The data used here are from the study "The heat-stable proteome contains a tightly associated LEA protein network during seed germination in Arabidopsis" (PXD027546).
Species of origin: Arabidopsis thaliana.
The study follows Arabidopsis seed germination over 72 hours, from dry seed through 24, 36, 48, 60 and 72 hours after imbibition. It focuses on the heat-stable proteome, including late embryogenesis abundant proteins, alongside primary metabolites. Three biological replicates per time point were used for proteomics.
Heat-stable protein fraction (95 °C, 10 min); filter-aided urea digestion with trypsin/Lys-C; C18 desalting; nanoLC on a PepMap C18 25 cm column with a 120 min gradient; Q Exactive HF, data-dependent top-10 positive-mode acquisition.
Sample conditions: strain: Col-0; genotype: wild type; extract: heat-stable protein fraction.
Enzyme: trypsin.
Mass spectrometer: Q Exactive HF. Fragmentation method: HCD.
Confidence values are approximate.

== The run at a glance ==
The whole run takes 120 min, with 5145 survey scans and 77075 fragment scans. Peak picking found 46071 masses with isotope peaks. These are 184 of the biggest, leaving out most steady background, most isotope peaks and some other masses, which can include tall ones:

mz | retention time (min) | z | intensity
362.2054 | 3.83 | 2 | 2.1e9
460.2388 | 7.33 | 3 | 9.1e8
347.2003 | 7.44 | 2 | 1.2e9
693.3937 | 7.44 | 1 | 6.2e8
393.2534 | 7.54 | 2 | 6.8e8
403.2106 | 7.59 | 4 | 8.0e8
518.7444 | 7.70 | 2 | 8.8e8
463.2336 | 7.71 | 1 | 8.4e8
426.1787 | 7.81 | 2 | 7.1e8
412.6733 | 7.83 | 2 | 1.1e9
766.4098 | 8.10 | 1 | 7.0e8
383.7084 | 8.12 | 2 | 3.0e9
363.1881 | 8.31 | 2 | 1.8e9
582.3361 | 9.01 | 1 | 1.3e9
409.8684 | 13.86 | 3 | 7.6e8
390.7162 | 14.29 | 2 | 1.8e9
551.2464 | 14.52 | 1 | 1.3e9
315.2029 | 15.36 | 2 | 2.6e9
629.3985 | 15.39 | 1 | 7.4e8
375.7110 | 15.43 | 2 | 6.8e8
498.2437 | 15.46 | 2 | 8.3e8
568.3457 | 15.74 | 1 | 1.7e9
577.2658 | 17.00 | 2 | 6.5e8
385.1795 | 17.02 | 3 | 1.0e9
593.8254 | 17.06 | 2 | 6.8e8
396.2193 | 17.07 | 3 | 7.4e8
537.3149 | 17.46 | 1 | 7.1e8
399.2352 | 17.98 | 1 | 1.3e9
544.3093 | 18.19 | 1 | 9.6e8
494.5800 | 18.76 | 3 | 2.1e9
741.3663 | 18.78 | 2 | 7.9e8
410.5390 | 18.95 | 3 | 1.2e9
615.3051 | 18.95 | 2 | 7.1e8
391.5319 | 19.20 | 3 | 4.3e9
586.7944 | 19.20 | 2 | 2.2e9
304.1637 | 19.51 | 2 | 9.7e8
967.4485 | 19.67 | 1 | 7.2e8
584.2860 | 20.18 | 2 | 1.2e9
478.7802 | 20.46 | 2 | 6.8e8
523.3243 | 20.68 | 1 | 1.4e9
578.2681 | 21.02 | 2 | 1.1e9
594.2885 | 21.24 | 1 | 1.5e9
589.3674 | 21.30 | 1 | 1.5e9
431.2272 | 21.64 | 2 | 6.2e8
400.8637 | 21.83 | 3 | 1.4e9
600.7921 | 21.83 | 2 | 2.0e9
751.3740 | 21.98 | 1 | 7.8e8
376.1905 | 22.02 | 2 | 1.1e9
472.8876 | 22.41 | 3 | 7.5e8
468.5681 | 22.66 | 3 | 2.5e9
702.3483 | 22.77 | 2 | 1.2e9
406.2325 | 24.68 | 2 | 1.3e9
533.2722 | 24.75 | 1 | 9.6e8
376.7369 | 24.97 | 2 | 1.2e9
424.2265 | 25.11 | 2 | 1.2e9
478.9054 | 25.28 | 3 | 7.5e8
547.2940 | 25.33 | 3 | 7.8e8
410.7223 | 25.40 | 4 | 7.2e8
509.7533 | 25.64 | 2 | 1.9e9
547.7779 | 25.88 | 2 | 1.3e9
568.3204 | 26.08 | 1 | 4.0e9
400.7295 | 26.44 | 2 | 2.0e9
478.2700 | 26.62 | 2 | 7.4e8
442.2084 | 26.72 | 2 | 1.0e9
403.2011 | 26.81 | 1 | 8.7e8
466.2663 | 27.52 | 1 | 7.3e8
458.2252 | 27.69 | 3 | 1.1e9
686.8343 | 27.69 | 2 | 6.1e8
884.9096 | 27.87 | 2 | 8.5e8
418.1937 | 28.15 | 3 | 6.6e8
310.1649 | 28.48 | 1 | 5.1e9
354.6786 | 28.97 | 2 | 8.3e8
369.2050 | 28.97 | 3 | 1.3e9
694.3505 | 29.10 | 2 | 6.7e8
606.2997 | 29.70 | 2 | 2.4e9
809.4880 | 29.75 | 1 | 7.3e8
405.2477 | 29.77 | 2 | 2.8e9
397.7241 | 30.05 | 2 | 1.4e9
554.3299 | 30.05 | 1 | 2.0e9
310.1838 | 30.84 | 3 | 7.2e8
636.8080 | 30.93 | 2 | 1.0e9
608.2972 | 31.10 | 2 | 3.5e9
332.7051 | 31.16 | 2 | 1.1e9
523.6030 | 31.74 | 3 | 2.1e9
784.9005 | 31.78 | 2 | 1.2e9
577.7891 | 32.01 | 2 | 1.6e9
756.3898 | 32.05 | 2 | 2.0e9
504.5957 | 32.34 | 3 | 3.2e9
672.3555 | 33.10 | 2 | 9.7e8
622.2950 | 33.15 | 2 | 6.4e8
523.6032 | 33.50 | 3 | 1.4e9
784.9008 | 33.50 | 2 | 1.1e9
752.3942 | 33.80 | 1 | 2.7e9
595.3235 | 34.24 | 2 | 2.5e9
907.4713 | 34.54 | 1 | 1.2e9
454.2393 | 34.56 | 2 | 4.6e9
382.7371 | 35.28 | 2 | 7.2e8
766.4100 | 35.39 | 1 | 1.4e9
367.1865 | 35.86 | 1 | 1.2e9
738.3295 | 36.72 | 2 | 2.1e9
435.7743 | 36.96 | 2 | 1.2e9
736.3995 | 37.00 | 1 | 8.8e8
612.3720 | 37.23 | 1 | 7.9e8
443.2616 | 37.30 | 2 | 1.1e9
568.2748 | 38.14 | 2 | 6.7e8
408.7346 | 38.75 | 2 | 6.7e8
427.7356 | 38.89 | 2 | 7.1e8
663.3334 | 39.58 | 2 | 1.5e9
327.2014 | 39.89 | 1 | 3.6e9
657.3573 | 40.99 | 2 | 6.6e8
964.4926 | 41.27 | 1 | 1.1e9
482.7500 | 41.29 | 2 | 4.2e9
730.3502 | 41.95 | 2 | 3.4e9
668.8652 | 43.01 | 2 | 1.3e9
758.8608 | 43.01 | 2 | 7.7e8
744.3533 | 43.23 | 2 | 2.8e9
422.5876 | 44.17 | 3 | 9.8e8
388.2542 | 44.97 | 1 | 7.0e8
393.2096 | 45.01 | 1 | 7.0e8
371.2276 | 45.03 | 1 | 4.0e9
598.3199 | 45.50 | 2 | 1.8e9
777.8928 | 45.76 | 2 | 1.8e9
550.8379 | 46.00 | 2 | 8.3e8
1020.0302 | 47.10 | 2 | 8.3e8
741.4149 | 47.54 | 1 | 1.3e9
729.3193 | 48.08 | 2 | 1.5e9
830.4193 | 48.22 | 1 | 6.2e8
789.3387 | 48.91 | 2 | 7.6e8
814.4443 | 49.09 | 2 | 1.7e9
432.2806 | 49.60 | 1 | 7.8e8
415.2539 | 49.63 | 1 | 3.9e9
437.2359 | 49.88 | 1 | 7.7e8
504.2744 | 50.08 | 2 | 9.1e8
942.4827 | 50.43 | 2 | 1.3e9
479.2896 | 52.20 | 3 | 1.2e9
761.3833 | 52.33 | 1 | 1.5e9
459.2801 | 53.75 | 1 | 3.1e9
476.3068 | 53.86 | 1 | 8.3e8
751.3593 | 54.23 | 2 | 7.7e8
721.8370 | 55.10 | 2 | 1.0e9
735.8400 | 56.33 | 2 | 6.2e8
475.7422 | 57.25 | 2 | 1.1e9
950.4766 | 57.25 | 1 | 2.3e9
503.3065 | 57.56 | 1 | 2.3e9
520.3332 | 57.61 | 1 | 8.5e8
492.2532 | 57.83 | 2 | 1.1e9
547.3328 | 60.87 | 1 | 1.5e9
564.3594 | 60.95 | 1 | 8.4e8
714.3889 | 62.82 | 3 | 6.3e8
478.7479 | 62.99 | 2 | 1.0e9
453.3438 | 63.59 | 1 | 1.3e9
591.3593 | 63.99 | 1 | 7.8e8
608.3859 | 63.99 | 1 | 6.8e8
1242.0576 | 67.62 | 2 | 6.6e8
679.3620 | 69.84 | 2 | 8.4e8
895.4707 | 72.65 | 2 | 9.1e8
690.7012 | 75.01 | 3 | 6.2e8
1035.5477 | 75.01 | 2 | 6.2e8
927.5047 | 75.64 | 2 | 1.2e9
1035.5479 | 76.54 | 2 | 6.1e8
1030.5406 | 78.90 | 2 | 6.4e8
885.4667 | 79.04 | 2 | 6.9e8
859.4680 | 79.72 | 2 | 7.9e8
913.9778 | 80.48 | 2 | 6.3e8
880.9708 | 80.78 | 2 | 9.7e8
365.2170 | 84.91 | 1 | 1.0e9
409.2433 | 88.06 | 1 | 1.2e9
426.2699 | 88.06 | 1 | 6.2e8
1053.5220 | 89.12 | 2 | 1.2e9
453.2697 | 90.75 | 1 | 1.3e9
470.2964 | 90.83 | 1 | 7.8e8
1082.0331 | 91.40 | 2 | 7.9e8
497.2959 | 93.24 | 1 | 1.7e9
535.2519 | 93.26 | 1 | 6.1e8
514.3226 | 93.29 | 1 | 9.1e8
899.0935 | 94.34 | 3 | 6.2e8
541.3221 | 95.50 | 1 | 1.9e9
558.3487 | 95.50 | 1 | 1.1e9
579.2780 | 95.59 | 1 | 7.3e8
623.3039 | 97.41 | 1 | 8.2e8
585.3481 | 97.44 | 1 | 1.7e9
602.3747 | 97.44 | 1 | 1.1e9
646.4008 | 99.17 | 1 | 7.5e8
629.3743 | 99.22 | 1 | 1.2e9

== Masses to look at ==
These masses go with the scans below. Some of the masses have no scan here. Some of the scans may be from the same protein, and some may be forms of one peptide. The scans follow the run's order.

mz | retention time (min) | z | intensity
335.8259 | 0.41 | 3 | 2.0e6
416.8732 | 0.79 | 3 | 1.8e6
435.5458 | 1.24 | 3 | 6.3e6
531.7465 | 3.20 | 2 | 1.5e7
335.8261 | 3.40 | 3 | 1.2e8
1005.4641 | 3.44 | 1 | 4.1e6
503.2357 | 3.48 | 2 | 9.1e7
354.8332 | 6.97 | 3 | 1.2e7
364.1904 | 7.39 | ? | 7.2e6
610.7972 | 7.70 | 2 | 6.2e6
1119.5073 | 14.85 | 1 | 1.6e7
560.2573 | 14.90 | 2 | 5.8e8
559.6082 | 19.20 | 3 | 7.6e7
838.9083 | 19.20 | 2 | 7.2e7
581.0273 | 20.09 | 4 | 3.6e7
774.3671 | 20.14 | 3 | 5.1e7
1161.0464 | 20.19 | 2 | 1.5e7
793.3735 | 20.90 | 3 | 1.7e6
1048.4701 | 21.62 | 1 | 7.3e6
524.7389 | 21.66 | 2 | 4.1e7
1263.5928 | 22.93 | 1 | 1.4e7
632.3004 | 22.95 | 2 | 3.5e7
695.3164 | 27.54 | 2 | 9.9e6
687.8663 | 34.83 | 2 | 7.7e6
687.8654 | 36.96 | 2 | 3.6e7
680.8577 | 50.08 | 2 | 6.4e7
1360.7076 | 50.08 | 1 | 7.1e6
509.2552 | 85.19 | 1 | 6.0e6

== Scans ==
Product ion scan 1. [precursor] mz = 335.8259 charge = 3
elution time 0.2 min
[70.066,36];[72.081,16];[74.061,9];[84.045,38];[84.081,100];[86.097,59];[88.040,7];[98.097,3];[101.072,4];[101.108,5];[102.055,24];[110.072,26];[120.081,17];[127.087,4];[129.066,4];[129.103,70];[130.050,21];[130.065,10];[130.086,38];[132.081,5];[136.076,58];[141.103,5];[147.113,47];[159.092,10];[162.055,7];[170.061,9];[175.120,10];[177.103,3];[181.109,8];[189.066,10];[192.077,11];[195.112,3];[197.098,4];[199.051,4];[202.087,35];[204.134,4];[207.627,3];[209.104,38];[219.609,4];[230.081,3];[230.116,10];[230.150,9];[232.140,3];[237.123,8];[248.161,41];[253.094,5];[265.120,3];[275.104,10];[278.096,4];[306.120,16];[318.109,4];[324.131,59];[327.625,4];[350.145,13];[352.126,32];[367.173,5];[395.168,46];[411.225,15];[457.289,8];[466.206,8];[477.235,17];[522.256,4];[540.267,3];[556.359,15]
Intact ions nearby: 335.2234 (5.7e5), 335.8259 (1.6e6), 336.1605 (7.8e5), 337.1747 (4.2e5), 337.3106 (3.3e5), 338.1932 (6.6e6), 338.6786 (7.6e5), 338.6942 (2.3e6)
Annotation:
ion	m/z
y1	147.113
y1 2+	74.061
y2	248.161
y3	411.225
y4	540.267
b2	209.104
b3	324.131
b4	395.168
b5	466.206
y1-H2O	129.103
y1-NH3	130.086
y2-H2O	230.150
y4-H2O	522.256
b3-H2O	306.120
a2	181.109
a4	367.173
imm. E-H2O	84.045
imm. K-NH3	84.081
imm. D	88.040
imm. K	101.108
imm. E	102.055
imm. H	110.072
imm. Y	136.076
Potential peptides: {"AHDAAEYTK": 0.99}
Source protein: Late embryogenesis abundant protein 7 (LEA7, Q96270)

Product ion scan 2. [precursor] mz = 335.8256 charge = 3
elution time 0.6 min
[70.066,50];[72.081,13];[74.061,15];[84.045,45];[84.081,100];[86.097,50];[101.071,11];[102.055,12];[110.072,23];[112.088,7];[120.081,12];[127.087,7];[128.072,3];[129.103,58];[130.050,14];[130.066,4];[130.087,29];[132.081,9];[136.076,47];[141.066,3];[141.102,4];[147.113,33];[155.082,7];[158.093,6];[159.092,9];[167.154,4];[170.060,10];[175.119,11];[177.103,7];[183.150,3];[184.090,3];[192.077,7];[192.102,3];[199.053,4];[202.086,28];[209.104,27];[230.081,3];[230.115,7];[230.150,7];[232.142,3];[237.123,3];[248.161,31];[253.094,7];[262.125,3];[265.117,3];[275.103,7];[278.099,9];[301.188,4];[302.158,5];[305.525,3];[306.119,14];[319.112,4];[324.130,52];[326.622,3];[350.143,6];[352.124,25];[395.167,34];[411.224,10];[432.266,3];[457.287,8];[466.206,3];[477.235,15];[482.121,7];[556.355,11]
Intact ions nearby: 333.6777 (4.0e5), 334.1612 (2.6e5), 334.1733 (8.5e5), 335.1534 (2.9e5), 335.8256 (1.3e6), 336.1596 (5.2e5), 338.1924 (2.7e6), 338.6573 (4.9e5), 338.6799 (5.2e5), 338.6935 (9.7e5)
The same precursor as scan 1 and at about the same time. Shared peaks include that scan's b2, b3, b4, b5, y1, y1 2+, y2 and y3.
Annotation:
ion	m/z
y1	147.113
y1 2+	74.061
y2	248.161
y3	411.224
b2	209.104
b3	324.130
b4	395.167
b5	466.206
y1-H2O	129.103
y1-NH3	130.087
y2-H2O	230.150
y4-NH3 2+	262.125
b3-H2O	306.119
imm. E-H2O	84.045
imm. K-NH3	84.081
imm. E	102.055
imm. H	110.072
imm. Y	136.076
Potential peptides: {"AHDAAEYTK": 0.99}
Source protein: Late embryogenesis abundant protein 7 (LEA7, Q96270)

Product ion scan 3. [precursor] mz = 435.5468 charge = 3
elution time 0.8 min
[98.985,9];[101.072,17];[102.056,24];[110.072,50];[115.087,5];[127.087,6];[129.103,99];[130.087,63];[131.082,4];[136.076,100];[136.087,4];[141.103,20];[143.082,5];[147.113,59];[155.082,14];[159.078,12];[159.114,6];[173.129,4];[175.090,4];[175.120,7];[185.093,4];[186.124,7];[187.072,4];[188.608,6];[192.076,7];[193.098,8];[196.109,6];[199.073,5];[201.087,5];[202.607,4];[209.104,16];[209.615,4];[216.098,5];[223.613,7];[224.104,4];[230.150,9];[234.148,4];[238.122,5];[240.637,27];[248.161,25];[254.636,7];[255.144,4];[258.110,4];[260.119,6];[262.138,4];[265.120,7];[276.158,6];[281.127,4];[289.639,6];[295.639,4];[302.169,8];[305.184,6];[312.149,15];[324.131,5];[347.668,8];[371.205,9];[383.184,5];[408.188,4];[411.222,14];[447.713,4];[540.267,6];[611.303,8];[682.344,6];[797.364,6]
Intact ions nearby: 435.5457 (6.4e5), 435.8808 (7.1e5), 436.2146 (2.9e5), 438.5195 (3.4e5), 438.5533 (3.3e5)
Annotation:
ion	m/z
y1	147.113
y2	248.161
y3	411.222
y4	540.267
y5	611.303
y6	682.344
y7	797.364
b3	371.205
b4 2+	254.636
b5 2+	312.149
b6 2+	347.668
b7 2+	383.184
b8 2+	447.713
y1-H2O	129.103
y1-NH3	130.087
y2-H2O	230.150
internal AA-CO	115.087
internal AA	143.082
internal DA-CO	159.078
internal DA	187.072
internal AE	201.087
internal AH	209.104
internal DAA	258.110
internal YT	265.120
internal AHD	324.131
imm. E	102.056
imm. H	110.072
imm. Y	136.076
Potential peptides: {"[Carbamidomethyl]-NKAHDAAEYTK": 0.30, "NK[Carbamidomethyl]AHDAAEYTK": 0.25, "NKAH[Carbamidomethyl]DAAEYTK": 0.10, "none of these": 0.35}
The peaks do not settle the modification site.
Source protein: Late embryogenesis abundant protein 7 (LEA7, Q96270), if the peptide is right

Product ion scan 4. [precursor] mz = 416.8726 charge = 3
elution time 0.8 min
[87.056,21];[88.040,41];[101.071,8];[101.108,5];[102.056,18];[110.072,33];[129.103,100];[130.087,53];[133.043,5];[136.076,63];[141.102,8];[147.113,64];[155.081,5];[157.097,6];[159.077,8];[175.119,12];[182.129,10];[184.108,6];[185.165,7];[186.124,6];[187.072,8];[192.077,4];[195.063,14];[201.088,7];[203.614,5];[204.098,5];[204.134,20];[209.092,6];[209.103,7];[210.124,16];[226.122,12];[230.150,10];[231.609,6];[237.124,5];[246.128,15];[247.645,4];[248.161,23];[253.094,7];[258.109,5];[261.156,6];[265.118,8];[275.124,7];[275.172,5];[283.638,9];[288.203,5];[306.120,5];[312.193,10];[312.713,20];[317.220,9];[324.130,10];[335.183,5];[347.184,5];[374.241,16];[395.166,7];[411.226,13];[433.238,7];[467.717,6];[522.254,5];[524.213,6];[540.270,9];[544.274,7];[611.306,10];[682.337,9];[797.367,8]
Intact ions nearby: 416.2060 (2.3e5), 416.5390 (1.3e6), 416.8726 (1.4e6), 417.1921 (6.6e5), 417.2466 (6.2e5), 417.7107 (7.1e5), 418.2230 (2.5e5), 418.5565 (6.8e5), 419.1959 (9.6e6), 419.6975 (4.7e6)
Annotation:
ion	m/z
y1	147.113
y2	248.161
y3	411.226
y4	540.270
y5	611.306
y6	682.337
y7	797.367
y8 2+	467.717
b4 2+	226.122
b5 2+	283.638
y1-H2O	129.103
y1-NH3	130.087
y2-H2O	230.150
y4-H2O	522.254
b4-H2O	433.238
b5-NH3 2+	275.124
a1	87.056
internal DA-CO	159.077
internal DA	187.072
internal AE	201.088
internal AH	209.103
internal YT-CO	237.124
internal HD	253.094
internal DAA	258.109
internal YT	265.118
internal AHD	324.130
internal AHDA	395.166
imm. D	88.040
imm. K	101.108
imm. E	102.056
imm. H	110.072
imm. Y	136.076
Potential peptides: {"NKAHDAAEYTK picked at isotope +1": 0.99}
Source protein: Late embryogenesis abundant protein 7 (LEA7, Q96270)

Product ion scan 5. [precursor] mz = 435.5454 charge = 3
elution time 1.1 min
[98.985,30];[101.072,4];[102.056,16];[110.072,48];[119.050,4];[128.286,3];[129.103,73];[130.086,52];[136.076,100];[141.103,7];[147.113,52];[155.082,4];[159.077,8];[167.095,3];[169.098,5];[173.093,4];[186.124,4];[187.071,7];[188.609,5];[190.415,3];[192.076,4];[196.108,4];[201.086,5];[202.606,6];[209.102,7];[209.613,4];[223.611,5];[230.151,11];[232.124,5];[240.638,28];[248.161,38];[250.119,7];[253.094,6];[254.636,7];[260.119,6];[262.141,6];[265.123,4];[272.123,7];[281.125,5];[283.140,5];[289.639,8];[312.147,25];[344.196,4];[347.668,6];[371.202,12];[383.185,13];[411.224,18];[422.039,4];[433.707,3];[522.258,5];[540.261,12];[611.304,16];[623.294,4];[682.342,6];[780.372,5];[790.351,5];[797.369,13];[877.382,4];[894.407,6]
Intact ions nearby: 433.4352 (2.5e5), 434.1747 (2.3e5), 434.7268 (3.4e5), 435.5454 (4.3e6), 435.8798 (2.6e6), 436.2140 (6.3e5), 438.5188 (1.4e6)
Against scan 1, the neutral mass is about 299.16 Da heavier. The peaks in common include that scan's y1, y2 and y3. Shifted by that mass: that scan's b3 to 623.294 (b5 here).
Annotation:
ion	m/z
y1	147.113
y2	248.161
y3	411.224
y5	611.304
y6	682.342
y7	797.369
b3	371.202
b4 2+	254.636
b5	623.294
b5 2+	312.147
b6 2+	347.668
b7 2+	383.185
b8	894.407
y1-H2O	129.103
y1-NH3	130.086
y2-H2O	230.151
y4-H2O	522.258
b2-NH3	283.140
b8-NH3	877.382
internal DA-CO	159.077
internal AE-CO	173.093
internal DA	187.071
internal AE	201.086
internal AH	209.102
internal HD	253.094
internal AAE	272.123
imm. E	102.056
imm. H	110.072
imm. Y	136.076
Potential peptides: {"[Carbamidomethyl]-NKAHDAAEYTK": 0.50, "NK[Carbamidomethyl]AHDAAEYTK": 0.20, "none of these": 0.30}
The peaks do not settle the modification site.
Source protein: Late embryogenesis abundant protein 7 (LEA7, Q96270), if the peptide is right

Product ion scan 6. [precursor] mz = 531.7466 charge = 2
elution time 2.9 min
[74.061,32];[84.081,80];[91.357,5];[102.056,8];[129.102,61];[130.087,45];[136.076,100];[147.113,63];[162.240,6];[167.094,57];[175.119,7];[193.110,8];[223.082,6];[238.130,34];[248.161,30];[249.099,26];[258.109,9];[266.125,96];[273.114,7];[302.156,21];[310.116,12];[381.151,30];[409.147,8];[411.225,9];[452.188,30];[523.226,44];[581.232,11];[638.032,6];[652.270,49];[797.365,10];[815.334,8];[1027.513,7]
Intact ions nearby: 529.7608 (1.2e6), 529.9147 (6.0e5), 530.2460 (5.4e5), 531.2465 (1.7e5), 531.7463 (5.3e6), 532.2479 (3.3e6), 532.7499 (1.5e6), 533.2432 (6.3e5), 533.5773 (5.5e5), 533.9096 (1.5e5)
Annotation:
ion	m/z
y1	147.113
y2	248.161
y3	411.225
y7	797.365
b2	266.125
b3	381.151
b4	452.188
b5	523.226
b6	652.270
b7	815.334
y1-H2O	129.102
y1-NH3	130.087
a2	238.130
internal DAA	258.109
imm. T	74.061
imm. K-NH3	84.081
imm. E	102.056
imm. Y	136.076
Potential peptides: {"[Carbamidomethyl]-AHDAAEYTK": 0.40, "AH[Carbamidomethyl]DAAEYTK": 0.35, "none of these": 0.25}
The peaks do not settle the modification site.
Source protein: Late embryogenesis abundant protein 7 (LEA7, Q96270), if the peptide is right

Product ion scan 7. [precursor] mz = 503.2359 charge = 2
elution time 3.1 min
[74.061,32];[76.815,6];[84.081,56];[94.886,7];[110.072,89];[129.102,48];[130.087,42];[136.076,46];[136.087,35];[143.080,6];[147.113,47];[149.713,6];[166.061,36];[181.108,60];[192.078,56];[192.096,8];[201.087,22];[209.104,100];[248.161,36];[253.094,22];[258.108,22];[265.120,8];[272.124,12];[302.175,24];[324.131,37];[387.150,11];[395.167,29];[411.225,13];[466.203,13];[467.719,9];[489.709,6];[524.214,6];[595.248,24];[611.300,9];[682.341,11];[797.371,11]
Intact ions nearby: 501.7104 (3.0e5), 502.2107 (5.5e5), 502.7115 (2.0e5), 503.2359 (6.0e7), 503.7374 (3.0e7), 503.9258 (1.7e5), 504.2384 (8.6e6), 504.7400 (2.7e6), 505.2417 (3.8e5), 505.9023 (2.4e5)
Same neutral mass as scan 1, at another charge, but 3 min later. The peaks in common include scan 1's b2, b3, b4, b5, y1, y2 and y3.
Annotation:
ion	m/z
y1	147.113
y2	248.161
y3	411.225
y5	611.300
y6	682.341
y7	797.371
y8 2+	467.719
b2	209.104
b3	324.131
b4	395.167
b5	466.203
b6	595.248
y1-H2O	129.102
y1-NH3	130.087
a2	181.108
internal AA	143.080
internal AE	201.087
internal HD	253.094
internal DAA	258.108
internal YT	265.120
internal AAE	272.124
internal DAAE	387.150
imm. T	74.061
imm. K-NH3	84.081
imm. H	110.072
imm. Y	136.076
Potential peptides: {"AHDAAEYTK": 0.99}
Source protein: Late embryogenesis abundant protein 7 (LEA7, Q96270)

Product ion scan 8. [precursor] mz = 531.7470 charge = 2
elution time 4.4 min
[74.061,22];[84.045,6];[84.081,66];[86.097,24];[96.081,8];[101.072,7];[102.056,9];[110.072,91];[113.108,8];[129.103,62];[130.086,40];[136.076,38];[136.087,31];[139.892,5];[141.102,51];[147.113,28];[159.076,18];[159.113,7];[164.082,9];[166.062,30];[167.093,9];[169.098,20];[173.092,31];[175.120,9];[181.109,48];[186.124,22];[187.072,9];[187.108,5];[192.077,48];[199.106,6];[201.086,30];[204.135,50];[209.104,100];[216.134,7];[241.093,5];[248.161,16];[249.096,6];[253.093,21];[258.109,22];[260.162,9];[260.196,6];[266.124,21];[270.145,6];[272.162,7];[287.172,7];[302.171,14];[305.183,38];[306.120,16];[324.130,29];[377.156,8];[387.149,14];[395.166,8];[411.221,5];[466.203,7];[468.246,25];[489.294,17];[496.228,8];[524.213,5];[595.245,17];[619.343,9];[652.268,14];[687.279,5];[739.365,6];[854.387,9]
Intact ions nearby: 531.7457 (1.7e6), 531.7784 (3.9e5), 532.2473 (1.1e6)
Annotation:
ion	m/z
y1	204.135
y2	305.183
y3	468.246
y6	739.365
y7	854.387
y8 2+	496.228
b2	209.104
b3	324.130
b4	395.166
b5	466.203
b6	595.245
y1-H2O	186.124
y1-NH3	187.108
y2-H2O	287.172
b3-H2O	306.120
b4-H2O	377.156
a2	181.109
internal DAA	258.109
internal DAAE	387.149
imm. T	74.061
imm. E-H2O	84.045
imm. E	102.056
imm. H	110.072
imm. Y	136.076
Potential peptides: {"AHDAAEYTK[Carbamidomethyl]": 0.45, "AHDAAE[Carbamidomethyl]YTK": 0.15, "none of these": 0.40}
The peaks do not settle the modification site.
Source protein: Late embryogenesis abundant protein 7 (LEA7, Q96270), if the peptide is right

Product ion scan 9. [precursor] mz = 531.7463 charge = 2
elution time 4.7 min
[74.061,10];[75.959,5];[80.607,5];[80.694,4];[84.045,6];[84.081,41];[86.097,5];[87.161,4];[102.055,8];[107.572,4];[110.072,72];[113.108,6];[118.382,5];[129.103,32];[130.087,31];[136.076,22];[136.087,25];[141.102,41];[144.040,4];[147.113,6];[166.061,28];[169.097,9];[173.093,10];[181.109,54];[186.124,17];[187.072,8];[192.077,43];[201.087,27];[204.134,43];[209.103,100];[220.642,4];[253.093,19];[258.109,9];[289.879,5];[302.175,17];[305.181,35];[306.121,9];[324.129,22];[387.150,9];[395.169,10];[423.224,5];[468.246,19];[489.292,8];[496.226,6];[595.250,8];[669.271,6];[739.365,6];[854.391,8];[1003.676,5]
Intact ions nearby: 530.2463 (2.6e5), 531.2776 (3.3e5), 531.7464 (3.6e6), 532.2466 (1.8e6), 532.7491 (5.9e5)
Annotation: nothing assigned
Potential peptides: unassigned

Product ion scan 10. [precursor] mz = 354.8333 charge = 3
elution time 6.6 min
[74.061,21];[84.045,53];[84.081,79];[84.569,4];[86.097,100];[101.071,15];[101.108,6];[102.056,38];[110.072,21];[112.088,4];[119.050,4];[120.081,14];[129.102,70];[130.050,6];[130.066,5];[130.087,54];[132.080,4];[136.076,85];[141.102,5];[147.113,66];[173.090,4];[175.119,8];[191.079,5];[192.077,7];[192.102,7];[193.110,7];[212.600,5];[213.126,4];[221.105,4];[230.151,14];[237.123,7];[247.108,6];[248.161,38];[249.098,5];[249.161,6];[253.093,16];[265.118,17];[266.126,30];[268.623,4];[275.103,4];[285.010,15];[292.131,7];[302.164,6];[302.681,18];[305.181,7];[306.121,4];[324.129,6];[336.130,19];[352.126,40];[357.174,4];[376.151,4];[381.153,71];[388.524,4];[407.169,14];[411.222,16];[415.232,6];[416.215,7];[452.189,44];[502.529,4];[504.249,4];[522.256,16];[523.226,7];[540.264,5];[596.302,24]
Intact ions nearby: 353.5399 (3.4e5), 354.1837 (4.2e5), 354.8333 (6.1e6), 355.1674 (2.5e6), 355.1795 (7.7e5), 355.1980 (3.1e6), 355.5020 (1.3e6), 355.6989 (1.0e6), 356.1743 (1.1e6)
Annotation:
ion	m/z
y1	147.113
y1 2+	74.061
y2	248.161
y3	411.222
y4	540.264
b2	266.126
b3	381.153
b3 2+	191.079
b4	452.189
b5	523.226
y1-H2O	129.102
y1-NH3	130.087
y2-H2O	230.151
y4-H2O	522.256
a1	101.071
internal YT-CO	237.123
internal YT-H2O	247.108
internal HD	253.093
internal YT	265.118
internal HDA	324.129
imm. E-H2O	84.045
imm. K-NH3	84.081
imm. K	101.108
imm. E	102.056
imm. H	110.072
imm. Y	136.076
Potential peptides: {"[Carbamidomethyl]-AHDAAEYTK": 0.45, "AH[Carbamidomethyl]DAAEYTK": 0.25, "none of these": 0.30}
The peaks do not settle the modification site.
Source protein: Late embryogenesis abundant protein 7 (LEA7, Q96270), if the peptide is right

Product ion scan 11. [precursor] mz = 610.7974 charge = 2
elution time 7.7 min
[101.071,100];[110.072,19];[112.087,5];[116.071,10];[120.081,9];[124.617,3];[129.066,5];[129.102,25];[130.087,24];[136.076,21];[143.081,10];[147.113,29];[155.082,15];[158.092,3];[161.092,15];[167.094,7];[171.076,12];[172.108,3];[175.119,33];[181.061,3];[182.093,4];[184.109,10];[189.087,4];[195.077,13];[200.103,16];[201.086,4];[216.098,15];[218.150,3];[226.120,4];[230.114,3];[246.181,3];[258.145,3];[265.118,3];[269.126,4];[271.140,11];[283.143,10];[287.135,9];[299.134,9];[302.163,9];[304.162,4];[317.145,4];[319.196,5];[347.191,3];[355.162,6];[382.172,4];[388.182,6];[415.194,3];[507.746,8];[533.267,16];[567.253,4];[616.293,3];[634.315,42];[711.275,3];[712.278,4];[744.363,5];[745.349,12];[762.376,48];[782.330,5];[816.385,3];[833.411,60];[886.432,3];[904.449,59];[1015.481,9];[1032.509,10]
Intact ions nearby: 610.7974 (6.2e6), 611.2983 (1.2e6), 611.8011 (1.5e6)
Annotation:
ion	m/z
y1	175.119
y2	304.162
y4	533.267
y5	634.315
y6	762.376
y7	833.411
y8	904.449
y9	1032.509
b2	189.087
b3	317.145
b4	388.182
y1-NH3	158.092
y2-NH3	287.135
y3-NH3	415.194
y6-H2O	744.363
y6-NH3	745.349
y7-NH3	816.385
y8-H2O	886.432
y9-NH3	1015.481
y9-H2O 2+	507.746
b2-H2O	171.076
b3-H2O	299.134
a2	161.092
internal AA	143.081
internal QA-CO	172.108
internal QA	200.103
internal SQ	216.098
internal QT	230.114
internal QAA	271.140
imm. Q	101.071
imm. R-NH3	112.087
Potential peptides: {"TSQAAQTTQER": 0.99}
Source protein: Late embryogenesis abundant protein 7 (LEA7, Q96270)

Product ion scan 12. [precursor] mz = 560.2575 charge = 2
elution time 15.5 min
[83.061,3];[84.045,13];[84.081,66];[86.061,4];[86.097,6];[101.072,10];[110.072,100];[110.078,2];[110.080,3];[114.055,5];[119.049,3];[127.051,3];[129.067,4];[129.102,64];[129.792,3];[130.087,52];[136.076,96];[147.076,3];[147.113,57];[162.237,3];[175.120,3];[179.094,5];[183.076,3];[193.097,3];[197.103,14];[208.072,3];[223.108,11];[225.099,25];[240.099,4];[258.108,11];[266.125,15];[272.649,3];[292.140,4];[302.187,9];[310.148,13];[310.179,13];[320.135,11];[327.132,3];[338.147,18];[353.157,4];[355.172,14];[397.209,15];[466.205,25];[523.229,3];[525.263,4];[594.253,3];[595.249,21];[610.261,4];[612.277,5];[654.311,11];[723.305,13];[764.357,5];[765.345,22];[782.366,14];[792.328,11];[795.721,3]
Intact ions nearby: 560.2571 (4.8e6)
Annotation:
ion	m/z
y1	147.113
y2	310.179
y3	397.209
y4	525.263
y5	654.311
y6	782.366
b1	114.055
b3	338.147
b4	466.205
b5	595.249
b6	723.305
y1-H2O	129.102
y1-NH3	130.087
y6-H2O	764.357
y6-NH3	765.345
b2-H2O	183.076
b3-H2O	320.135
b7-H2O	792.328
a1	86.061
a3	310.148
internal SH-CO	197.103
internal SH	225.099
internal QE-H2O	240.099
internal QE	258.108
internal HQ	266.125
internal SHQ	353.157
internal HQEQ	523.229
imm. E-H2O	84.045
imm. K-NH3	84.081
imm. Q	101.072
imm. H	110.072
imm. Y	136.076
Potential peptides: {"[Acetyl]-ASHQEQSYK": 0.99}
Source protein: Late embryogenesis abundant protein 7 (LEA7, Q96270)

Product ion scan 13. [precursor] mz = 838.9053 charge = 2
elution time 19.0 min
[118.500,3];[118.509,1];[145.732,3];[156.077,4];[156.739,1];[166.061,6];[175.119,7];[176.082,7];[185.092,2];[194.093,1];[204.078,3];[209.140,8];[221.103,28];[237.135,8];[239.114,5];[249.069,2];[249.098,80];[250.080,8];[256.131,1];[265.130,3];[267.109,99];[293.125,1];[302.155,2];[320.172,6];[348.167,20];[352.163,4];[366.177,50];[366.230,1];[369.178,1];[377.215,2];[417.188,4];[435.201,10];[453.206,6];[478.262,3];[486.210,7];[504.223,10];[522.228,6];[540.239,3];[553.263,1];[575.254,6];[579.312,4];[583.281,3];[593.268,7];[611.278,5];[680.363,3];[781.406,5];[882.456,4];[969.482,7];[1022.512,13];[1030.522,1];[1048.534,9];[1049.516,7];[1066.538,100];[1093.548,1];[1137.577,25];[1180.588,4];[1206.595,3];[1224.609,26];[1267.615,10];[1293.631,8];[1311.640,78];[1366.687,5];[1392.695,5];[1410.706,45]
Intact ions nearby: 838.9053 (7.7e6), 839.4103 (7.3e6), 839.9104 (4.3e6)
Annotation:
ion	m/z
y1	175.119
y3	377.215
y4	478.262
y5	579.312
y6	680.363
y7	781.406
y8	882.456
y9	969.482
y10	1066.538
y11	1137.577
y12	1224.609
y13	1311.640
y14	1410.706
b2	267.109
b3	366.177
b4	453.206
b5	540.239
b6	611.278
y10-H2O	1048.534
y10-NH3	1049.516
y12-H2O	1206.595
y13-H2O	1293.631
y14-H2O	1392.695
b2-H2O	249.098
b3-H2O	348.167
b4-H2O	435.201
b5-H2O	522.228
b6-H2O	593.268
a2	239.114
a6	583.281
internal PS	185.092
internal HV-CO	209.140
internal HV	237.135
internal SAP	256.131
Potential peptides: {"EHVSSAPSTTTTTTTR": 0.99}
Source protein: Late embryogenesis abundant protein 7 (LEA7, Q96270)

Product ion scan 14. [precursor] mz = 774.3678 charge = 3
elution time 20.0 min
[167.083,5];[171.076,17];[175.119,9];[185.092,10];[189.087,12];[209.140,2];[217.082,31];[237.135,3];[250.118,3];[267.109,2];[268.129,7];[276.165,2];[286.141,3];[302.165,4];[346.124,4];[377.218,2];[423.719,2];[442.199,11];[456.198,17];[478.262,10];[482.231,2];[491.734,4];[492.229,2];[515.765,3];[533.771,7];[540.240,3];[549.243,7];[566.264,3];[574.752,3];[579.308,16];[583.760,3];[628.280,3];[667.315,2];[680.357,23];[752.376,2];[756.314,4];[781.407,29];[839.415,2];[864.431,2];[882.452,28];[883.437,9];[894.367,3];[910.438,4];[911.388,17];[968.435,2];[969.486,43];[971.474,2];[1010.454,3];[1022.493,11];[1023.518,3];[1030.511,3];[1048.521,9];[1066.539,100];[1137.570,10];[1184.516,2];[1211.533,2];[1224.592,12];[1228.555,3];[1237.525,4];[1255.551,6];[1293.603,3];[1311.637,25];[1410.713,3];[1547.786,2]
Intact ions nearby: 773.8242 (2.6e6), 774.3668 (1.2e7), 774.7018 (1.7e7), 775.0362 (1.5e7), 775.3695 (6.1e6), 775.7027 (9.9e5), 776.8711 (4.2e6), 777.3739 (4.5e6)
Against scan 13, this peptide measures about 644.29 Da heavier. Shared peaks include that scan's y7, y8, y9, y10, y11, y12, y13 and y14. Moved by the same mass: that scan's b2 to 911.388 (b8 here), b3 to 1010.454 (b9 here), b5 to 1184.516 (b11 here), b6 to 1255.551 (b12 here).
Annotation:
ion	m/z
y1	175.119
y2	276.165
y3	377.218
y4	478.262
y5	579.308
y6	680.357
y7	781.407
y8	882.452
y9	969.486
y10	1066.539
y10 2+	533.771
y11	1137.570
y12	1224.592
y13	1311.637
y14	1410.713
y15	1547.786
b2	217.082
b3	346.124
b8	911.388
b8 2+	456.198
b9	1010.454
b10 2+	549.243
b11	1184.516
b12	1255.551
b12 2+	628.280
y8-H2O	864.431
y10-H2O	1048.521
b7-H2O	756.314
b8-NH3	894.367
b10-H2O 2+	540.240
b11-H2O 2+	583.760
a2	189.087
internal PS-H2O	167.083
internal PS	185.092
internal HV-CO	209.140
internal HV	237.135
internal EH	267.109
internal PST-H2O	268.129
internal PST	286.141
Potential peptides: {"TDEGNKEHVSSAPSTTTTTTTR": 0.99}
Source protein: Late embryogenesis abundant protein 7 (LEA7, Q96270)

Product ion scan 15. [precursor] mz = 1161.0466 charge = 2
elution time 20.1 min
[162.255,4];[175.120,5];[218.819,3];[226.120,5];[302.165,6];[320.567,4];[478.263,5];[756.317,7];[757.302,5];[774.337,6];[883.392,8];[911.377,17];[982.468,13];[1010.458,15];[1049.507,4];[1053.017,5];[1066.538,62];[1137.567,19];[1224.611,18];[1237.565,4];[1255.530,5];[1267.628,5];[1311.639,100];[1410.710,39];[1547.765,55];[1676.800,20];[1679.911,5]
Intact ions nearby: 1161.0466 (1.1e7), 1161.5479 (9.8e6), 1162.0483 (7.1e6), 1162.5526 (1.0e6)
Same neutral mass as scan 14, in a different charge state and at about the same time. Shared peaks include scan 14's y1, y4, y10, y11, y12, y13, y14 and y15.
Annotation:
ion	m/z
y1	175.120
y4	478.263
y10	1066.538
y11	1137.567
y12	1224.611
y13	1311.639
y14	1410.710
y15	1547.765
y16	1676.800
y20 2+	1053.017
b7	774.337
b8	911.377
b9	1010.458
y10-NH3	1049.507
b7-H2O	756.317
b7-NH3	757.302
a8	883.392
Potential peptides: {"TDEGNKEHVSSAPSTTTTTTTR": 0.90}
Source protein: Late embryogenesis abundant protein 7 (LEA7, Q96270)

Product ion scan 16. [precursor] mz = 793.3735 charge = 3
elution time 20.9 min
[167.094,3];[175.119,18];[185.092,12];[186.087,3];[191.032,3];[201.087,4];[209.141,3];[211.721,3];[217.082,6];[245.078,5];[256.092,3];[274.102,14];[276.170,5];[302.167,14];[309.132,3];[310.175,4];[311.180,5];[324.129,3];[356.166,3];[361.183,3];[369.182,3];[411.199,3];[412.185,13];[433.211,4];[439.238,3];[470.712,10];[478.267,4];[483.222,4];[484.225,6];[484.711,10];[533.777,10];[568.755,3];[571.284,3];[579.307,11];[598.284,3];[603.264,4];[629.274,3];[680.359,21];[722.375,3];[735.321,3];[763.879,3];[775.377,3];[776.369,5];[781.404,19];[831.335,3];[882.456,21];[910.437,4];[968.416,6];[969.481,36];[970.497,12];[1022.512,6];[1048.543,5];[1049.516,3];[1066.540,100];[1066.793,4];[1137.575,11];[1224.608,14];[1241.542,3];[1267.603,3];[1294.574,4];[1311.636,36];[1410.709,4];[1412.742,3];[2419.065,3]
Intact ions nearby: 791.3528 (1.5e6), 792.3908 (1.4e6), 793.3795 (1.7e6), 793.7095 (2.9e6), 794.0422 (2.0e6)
Relative to scan 14, the neutral mass is about 57.02 Da heavier. Shared peaks include that scan's y8, y9, y10, y10 2+, y11, y12, y13 and y14. Moved by the same mass, divided by the ion's charge: scan 14's b2 to 274.102, b8 to 968.416, b8 2+ to 484.711, b11 to 1241.542.
Annotation:
ion	m/z
y1	175.119
y2	276.170
y4	478.267
y5	579.307
y6	680.359
y7	781.404
y8	882.456
y9	969.481
y10	1066.540
y10 2+	533.777
y11	1137.575
y12	1224.608
y13	1311.636
y14	1410.709
b2	274.102
b7	831.335
b8	968.416
b8 2+	484.711
b11	1241.542
y8-NH3 2+	433.211
y10-H2O	1048.543
y10-NH3	1049.516
b2-H2O	256.092
b10-H2O 2+	568.755
b12-H2O	1294.574
internal PS	185.092
internal DE-CO	217.082
internal DE	245.078
internal HVSS	411.199
Potential peptides: {"[Carbamidomethyl]-TDEGNKEHVSSAPSTTTTTTTR": 0.55, "TD[Carbamidomethyl]EGNKEHVSSAPSTTTTTTTR": 0.15, "none of these": 0.30}
The peaks do not settle the modification site.
Source protein: Late embryogenesis abundant protein 7 (LEA7, Q96270), if the peptide is right

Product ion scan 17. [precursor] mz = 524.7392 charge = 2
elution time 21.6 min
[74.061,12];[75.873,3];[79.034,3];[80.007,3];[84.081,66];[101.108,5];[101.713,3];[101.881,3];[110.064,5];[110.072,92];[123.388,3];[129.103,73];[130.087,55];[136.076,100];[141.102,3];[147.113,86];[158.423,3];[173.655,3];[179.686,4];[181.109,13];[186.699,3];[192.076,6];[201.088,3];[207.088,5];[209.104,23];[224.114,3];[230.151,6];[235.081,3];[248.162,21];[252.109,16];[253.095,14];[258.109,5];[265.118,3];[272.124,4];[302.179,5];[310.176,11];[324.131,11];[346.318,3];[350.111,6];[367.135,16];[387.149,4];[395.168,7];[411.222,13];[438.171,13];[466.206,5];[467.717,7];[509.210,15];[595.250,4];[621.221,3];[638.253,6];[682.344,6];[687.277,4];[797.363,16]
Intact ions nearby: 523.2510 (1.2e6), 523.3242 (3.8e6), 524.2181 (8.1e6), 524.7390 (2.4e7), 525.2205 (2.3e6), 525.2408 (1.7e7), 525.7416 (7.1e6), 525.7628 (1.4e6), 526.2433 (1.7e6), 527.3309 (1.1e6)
Relative to scan 7, the neutral mass is about 43.01 Da heavier. Shared peaks include scan 7's y1, y2, y3, y6, y7 and y8 2+. Shifted by that mass: scan 7's b2 to 252.109, b3 to 367.135, b4 to 438.171, b5 to 509.210, b6 to 638.253.
Annotation:
ion	m/z
y1	147.113
y2	248.162
y3	411.222
y6	682.344
y7	797.363
y8 2+	467.717
b2	252.109
b3	367.135
b4	438.171
b5	509.210
b6	638.253
y1-H2O	129.103
y1-NH3	130.087
y2-H2O	230.151
a2	224.114
internal AE	201.088
internal HD	253.095
internal DAA	258.109
internal YT	265.118
internal AAE	272.124
internal HDA	324.131
internal DAAE	387.149
internal HDAA	395.168
imm. T	74.061
imm. K-NH3	84.081
imm. K	101.108
imm. H	110.072
imm. Y	136.076
Potential peptides: {"[Carbamyl]-AHDAAEYTK": 0.90}
Source protein: Late embryogenesis abundant protein 7 (LEA7, Q96270)

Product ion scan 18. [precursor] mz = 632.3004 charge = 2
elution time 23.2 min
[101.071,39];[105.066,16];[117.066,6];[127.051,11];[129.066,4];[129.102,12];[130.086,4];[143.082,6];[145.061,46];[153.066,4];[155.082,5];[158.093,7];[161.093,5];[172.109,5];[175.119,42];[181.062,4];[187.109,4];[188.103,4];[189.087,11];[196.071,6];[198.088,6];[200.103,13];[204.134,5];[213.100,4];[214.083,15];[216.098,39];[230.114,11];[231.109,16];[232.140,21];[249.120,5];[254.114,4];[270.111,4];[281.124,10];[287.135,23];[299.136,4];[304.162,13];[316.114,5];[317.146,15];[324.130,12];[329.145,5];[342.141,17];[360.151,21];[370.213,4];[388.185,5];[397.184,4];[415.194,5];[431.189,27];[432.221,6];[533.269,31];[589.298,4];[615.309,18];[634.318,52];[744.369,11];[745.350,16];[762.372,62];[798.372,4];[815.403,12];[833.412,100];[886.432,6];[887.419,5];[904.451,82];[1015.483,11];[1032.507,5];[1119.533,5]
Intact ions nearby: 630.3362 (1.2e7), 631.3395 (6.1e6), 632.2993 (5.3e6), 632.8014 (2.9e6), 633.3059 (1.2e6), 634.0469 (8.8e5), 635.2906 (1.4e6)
Against scan 11, this peptide measures about 43.01 Da heavier. Recurring here: that scan's y1, y2, y4, y5, y6, y7, y8 and y9. Shifted by that mass: that scan's b3 to 360.151, b4 to 431.189.
Annotation:
ion	m/z
y1	175.119
y2	304.162
y3	432.221
y4	533.269
y5	634.318
y6	762.372
y7	833.412
y8	904.451
y9	1032.507
y10	1119.533
b1	145.061
b3	360.151
b4	431.189
y1-NH3	158.093
y2-NH3	287.135
y3-NH3	415.194
y6-H2O	744.369
y6-NH3	745.350
y7-H2O	815.403
y8-H2O	886.432
y8-NH3	887.419
y9-NH3	1015.483
b2-H2O	214.083
b3-H2O	342.141
a1	117.066
internal AA	143.082
internal QA-CO	172.109
internal SQ-CO	188.103
internal SQ-H2O	198.088
internal QA	200.103
internal SQ	216.098
internal QT	230.114
imm. Q	101.071
Potential peptides: {"[Carbamyl]-TSQAAQTTQER": 0.90}
Source protein: Late embryogenesis abundant protein 7 (LEA7, Q96270)

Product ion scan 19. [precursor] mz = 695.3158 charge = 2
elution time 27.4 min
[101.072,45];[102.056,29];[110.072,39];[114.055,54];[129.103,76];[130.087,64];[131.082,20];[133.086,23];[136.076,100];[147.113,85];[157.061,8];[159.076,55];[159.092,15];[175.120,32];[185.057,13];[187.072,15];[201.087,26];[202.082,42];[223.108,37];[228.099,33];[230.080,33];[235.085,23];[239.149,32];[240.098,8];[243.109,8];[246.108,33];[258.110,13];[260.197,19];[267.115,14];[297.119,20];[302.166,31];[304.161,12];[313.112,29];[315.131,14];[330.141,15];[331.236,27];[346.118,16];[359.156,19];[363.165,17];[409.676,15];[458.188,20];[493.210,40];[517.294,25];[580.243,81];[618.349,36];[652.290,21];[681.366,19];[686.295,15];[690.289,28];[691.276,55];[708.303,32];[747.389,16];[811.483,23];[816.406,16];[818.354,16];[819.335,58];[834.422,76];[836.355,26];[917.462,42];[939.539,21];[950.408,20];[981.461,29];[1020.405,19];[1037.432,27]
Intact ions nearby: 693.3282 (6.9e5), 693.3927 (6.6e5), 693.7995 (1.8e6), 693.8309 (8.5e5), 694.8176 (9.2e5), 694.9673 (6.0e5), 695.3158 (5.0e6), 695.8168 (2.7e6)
Annotation:
ion	m/z
y1	147.113
y2	260.197
y3	331.236
y5	517.294
y6	618.349
y7	747.389
y8	834.422
y9	981.461
b2	159.076
b3	246.108
y1-H2O	129.103
y1-NH3	130.087
y8-H2O	816.406
y9-CH4SO	917.462
b3-H2O	228.099
a2	131.082
internal GEA-H2O	240.098
internal GEA	258.110
internal TGEA	359.156
imm. E	102.056
imm. Y	136.076
Potential peptides: {"TGSYM[Oxidation]SETGEAIK": 0.99}
Source protein: Late embryogenesis abundant protein 7 (LEA7, Q96270)

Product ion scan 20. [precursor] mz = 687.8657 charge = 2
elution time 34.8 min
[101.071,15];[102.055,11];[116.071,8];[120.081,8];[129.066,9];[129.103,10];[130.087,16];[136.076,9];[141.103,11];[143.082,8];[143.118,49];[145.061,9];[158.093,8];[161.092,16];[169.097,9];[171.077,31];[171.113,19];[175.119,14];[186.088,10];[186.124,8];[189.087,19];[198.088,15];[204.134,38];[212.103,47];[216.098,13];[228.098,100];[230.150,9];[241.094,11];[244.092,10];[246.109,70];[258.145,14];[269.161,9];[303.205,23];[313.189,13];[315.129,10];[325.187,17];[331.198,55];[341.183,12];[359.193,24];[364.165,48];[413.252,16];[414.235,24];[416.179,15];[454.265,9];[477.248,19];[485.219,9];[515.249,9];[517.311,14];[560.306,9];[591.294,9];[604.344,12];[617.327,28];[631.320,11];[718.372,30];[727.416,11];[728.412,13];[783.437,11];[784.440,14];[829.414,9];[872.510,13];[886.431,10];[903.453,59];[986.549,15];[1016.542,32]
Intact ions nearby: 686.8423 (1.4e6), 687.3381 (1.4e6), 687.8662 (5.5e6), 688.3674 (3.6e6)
Annotation: nothing assigned
Potential peptides: no peptide assigned

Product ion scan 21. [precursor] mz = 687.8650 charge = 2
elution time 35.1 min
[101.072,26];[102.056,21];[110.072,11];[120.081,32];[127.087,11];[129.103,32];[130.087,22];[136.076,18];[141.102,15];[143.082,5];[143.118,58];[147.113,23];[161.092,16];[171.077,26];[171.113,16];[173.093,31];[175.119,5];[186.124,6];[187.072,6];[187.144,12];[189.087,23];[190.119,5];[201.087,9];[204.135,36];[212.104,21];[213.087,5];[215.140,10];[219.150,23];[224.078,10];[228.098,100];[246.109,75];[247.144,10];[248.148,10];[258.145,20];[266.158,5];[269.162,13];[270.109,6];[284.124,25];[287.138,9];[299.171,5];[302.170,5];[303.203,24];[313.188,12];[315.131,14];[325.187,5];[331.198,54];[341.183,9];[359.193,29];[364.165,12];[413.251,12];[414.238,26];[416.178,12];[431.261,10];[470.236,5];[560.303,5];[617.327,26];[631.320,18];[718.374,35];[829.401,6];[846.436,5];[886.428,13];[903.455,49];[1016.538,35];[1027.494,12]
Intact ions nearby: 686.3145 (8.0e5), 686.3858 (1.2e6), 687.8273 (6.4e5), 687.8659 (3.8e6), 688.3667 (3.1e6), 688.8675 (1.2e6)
Annotation: nothing assigned
Potential peptides: no reliable match

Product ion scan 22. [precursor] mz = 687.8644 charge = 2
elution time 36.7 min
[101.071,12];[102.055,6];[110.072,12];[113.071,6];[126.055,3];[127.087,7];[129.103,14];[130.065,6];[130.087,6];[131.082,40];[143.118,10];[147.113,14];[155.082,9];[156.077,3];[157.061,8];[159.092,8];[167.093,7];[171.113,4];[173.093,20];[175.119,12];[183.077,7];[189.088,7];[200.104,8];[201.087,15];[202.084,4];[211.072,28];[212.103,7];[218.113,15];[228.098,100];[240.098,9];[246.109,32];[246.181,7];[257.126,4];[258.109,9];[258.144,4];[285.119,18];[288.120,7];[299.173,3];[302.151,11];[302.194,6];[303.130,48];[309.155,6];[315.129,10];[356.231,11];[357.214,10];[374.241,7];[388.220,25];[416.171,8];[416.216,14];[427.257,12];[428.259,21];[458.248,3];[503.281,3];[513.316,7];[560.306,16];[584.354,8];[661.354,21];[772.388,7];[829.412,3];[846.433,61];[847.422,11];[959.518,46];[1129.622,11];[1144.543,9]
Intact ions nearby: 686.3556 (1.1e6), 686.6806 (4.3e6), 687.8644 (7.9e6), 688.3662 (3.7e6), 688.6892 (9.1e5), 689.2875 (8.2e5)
Annotation:
ion	m/z
y1	147.113
y2	246.181
y3	374.241
y4	503.281
y5	560.306
y6	661.354
y8	846.433
y9	959.518
y11	1129.622
b2	246.109
b3	303.130
b4	416.216
y1-H2O	129.103
y1-NH3	130.087
y3-H2O	356.231
y3-NH3	357.214
y7-NH3	772.388
y8-NH3	829.412
b2-H2O	228.098
b3-H2O	285.119
a1	131.082
a2	218.113
a4	388.220
internal GI-CO	143.118
internal GI	171.113
internal EQ-H2O	240.098
internal EQ	258.109
internal SGI	258.144
internal TGE	288.120
internal LGQ	299.173
internal GEQ	315.129
imm. Q	101.071
imm. E	102.055
Potential peptides: {"[Carbamidomethyl]-TSGILGQTGEQVK": 0.70, "none of these": 0.30}
Source protein: Late embryogenesis abundant protein 7 (LEA7, Q96270), if the peptide is right

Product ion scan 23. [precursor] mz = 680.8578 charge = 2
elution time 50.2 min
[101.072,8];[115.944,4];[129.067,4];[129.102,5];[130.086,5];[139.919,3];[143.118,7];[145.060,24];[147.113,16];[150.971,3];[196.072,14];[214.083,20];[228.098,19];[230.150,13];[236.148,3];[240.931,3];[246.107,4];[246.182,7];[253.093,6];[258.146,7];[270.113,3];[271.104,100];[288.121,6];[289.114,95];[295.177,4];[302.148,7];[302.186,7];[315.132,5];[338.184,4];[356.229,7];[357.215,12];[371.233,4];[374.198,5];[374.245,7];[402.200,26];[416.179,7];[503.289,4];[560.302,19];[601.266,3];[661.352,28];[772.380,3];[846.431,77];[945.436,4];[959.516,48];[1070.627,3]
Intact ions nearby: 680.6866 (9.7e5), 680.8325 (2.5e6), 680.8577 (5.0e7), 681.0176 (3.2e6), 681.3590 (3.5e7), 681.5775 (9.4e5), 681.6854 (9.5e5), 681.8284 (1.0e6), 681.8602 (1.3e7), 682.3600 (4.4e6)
Annotation:
ion	m/z
y1	147.113
y2	246.182
y5	560.302
y6	661.352
y8	846.431
y9	959.516
b1	145.060
b3	289.114
b4	402.200
y1-H2O	129.102
y1-NH3	130.086
y3-H2O	356.229
y3-NH3	357.215
y7-NH3	772.380
b2-H2O	214.083
b3-H2O	271.104
internal SGI	258.146
internal TGE	288.121
internal GEQ	315.132
internal QTGE	416.179
imm. Q	101.072
Potential peptides: {"[Carbamyl]-TSGILGQTGEQVK": 0.90}
Source protein: Late embryogenesis abundant protein 7 (LEA7, Q96270)

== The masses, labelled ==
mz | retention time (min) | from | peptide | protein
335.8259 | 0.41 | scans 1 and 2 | AHDAAEYTK | LEA7
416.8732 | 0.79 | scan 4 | NKAHDAAEYTK picked at isotope +1 | LEA7
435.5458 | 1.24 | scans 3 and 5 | [Carbamidomethyl]-NKAHDAAEYTK (uncertain) | LEA7, if the peptide is right
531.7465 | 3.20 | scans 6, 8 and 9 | AHDAAEYTK[Carbamidomethyl] (only a guess) | LEA7, if the peptide is right
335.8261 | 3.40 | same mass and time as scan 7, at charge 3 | AHDAAEYTK | LEA7
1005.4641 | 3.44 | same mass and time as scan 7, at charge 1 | AHDAAEYTK | LEA7
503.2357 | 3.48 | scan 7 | AHDAAEYTK | LEA7
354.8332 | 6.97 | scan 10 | [Carbamidomethyl]-AHDAAEYTK (only a guess) | LEA7, if the peptide is right
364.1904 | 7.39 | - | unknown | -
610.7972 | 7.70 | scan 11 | TSQAAQTTQER | LEA7
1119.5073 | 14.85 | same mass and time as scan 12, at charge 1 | [Acetyl]-ASHQEQSYK | LEA7
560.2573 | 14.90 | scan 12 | [Acetyl]-ASHQEQSYK | LEA7
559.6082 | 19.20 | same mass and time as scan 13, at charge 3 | EHVSSAPSTTTTTTTR | LEA7
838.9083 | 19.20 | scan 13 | EHVSSAPSTTTTTTTR | LEA7
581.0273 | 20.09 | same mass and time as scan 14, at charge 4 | TDEGNKEHVSSAPSTTTTTTTR | LEA7
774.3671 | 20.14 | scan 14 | TDEGNKEHVSSAPSTTTTTTTR | LEA7
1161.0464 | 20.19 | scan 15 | TDEGNKEHVSSAPSTTTTTTTR | LEA7
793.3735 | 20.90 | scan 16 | [Carbamidomethyl]-TDEGNKEHVSSAPSTTTTTTTR (uncertain) | LEA7, if the peptide is right
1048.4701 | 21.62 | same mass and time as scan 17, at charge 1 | [Carbamyl]-AHDAAEYTK | LEA7
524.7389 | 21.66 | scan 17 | [Carbamyl]-AHDAAEYTK | LEA7
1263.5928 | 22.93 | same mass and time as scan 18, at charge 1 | [Carbamyl]-TSQAAQTTQER | LEA7
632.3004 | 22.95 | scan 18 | [Carbamyl]-TSQAAQTTQER | LEA7
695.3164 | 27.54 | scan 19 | TGSYM[Oxidation]SETGEAIK | LEA7
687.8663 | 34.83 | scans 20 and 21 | unknown | -
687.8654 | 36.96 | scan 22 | [Carbamidomethyl]-TSGILGQTGEQVK (uncertain) | LEA7, if the peptide is right
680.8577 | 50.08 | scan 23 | [Carbamyl]-TSGILGQTGEQVK | LEA7
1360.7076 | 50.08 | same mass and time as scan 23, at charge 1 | [Carbamyl]-TSGILGQTGEQVK | LEA7
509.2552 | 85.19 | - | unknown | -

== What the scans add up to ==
- Scans 1, 2, 4, 7, 11, 12, 13, 14, 15, 17, 18, 19 and 23: 8 peptides of Late embryogenesis abundant protein 7 (LEA7, Q96270). These scans cover residues 2-10, 62-72, 80-103, 113-125 and 143-164 of its 169 residues. Scans 3, 5, 6, 8, 10, 16 and 22 may belong here too.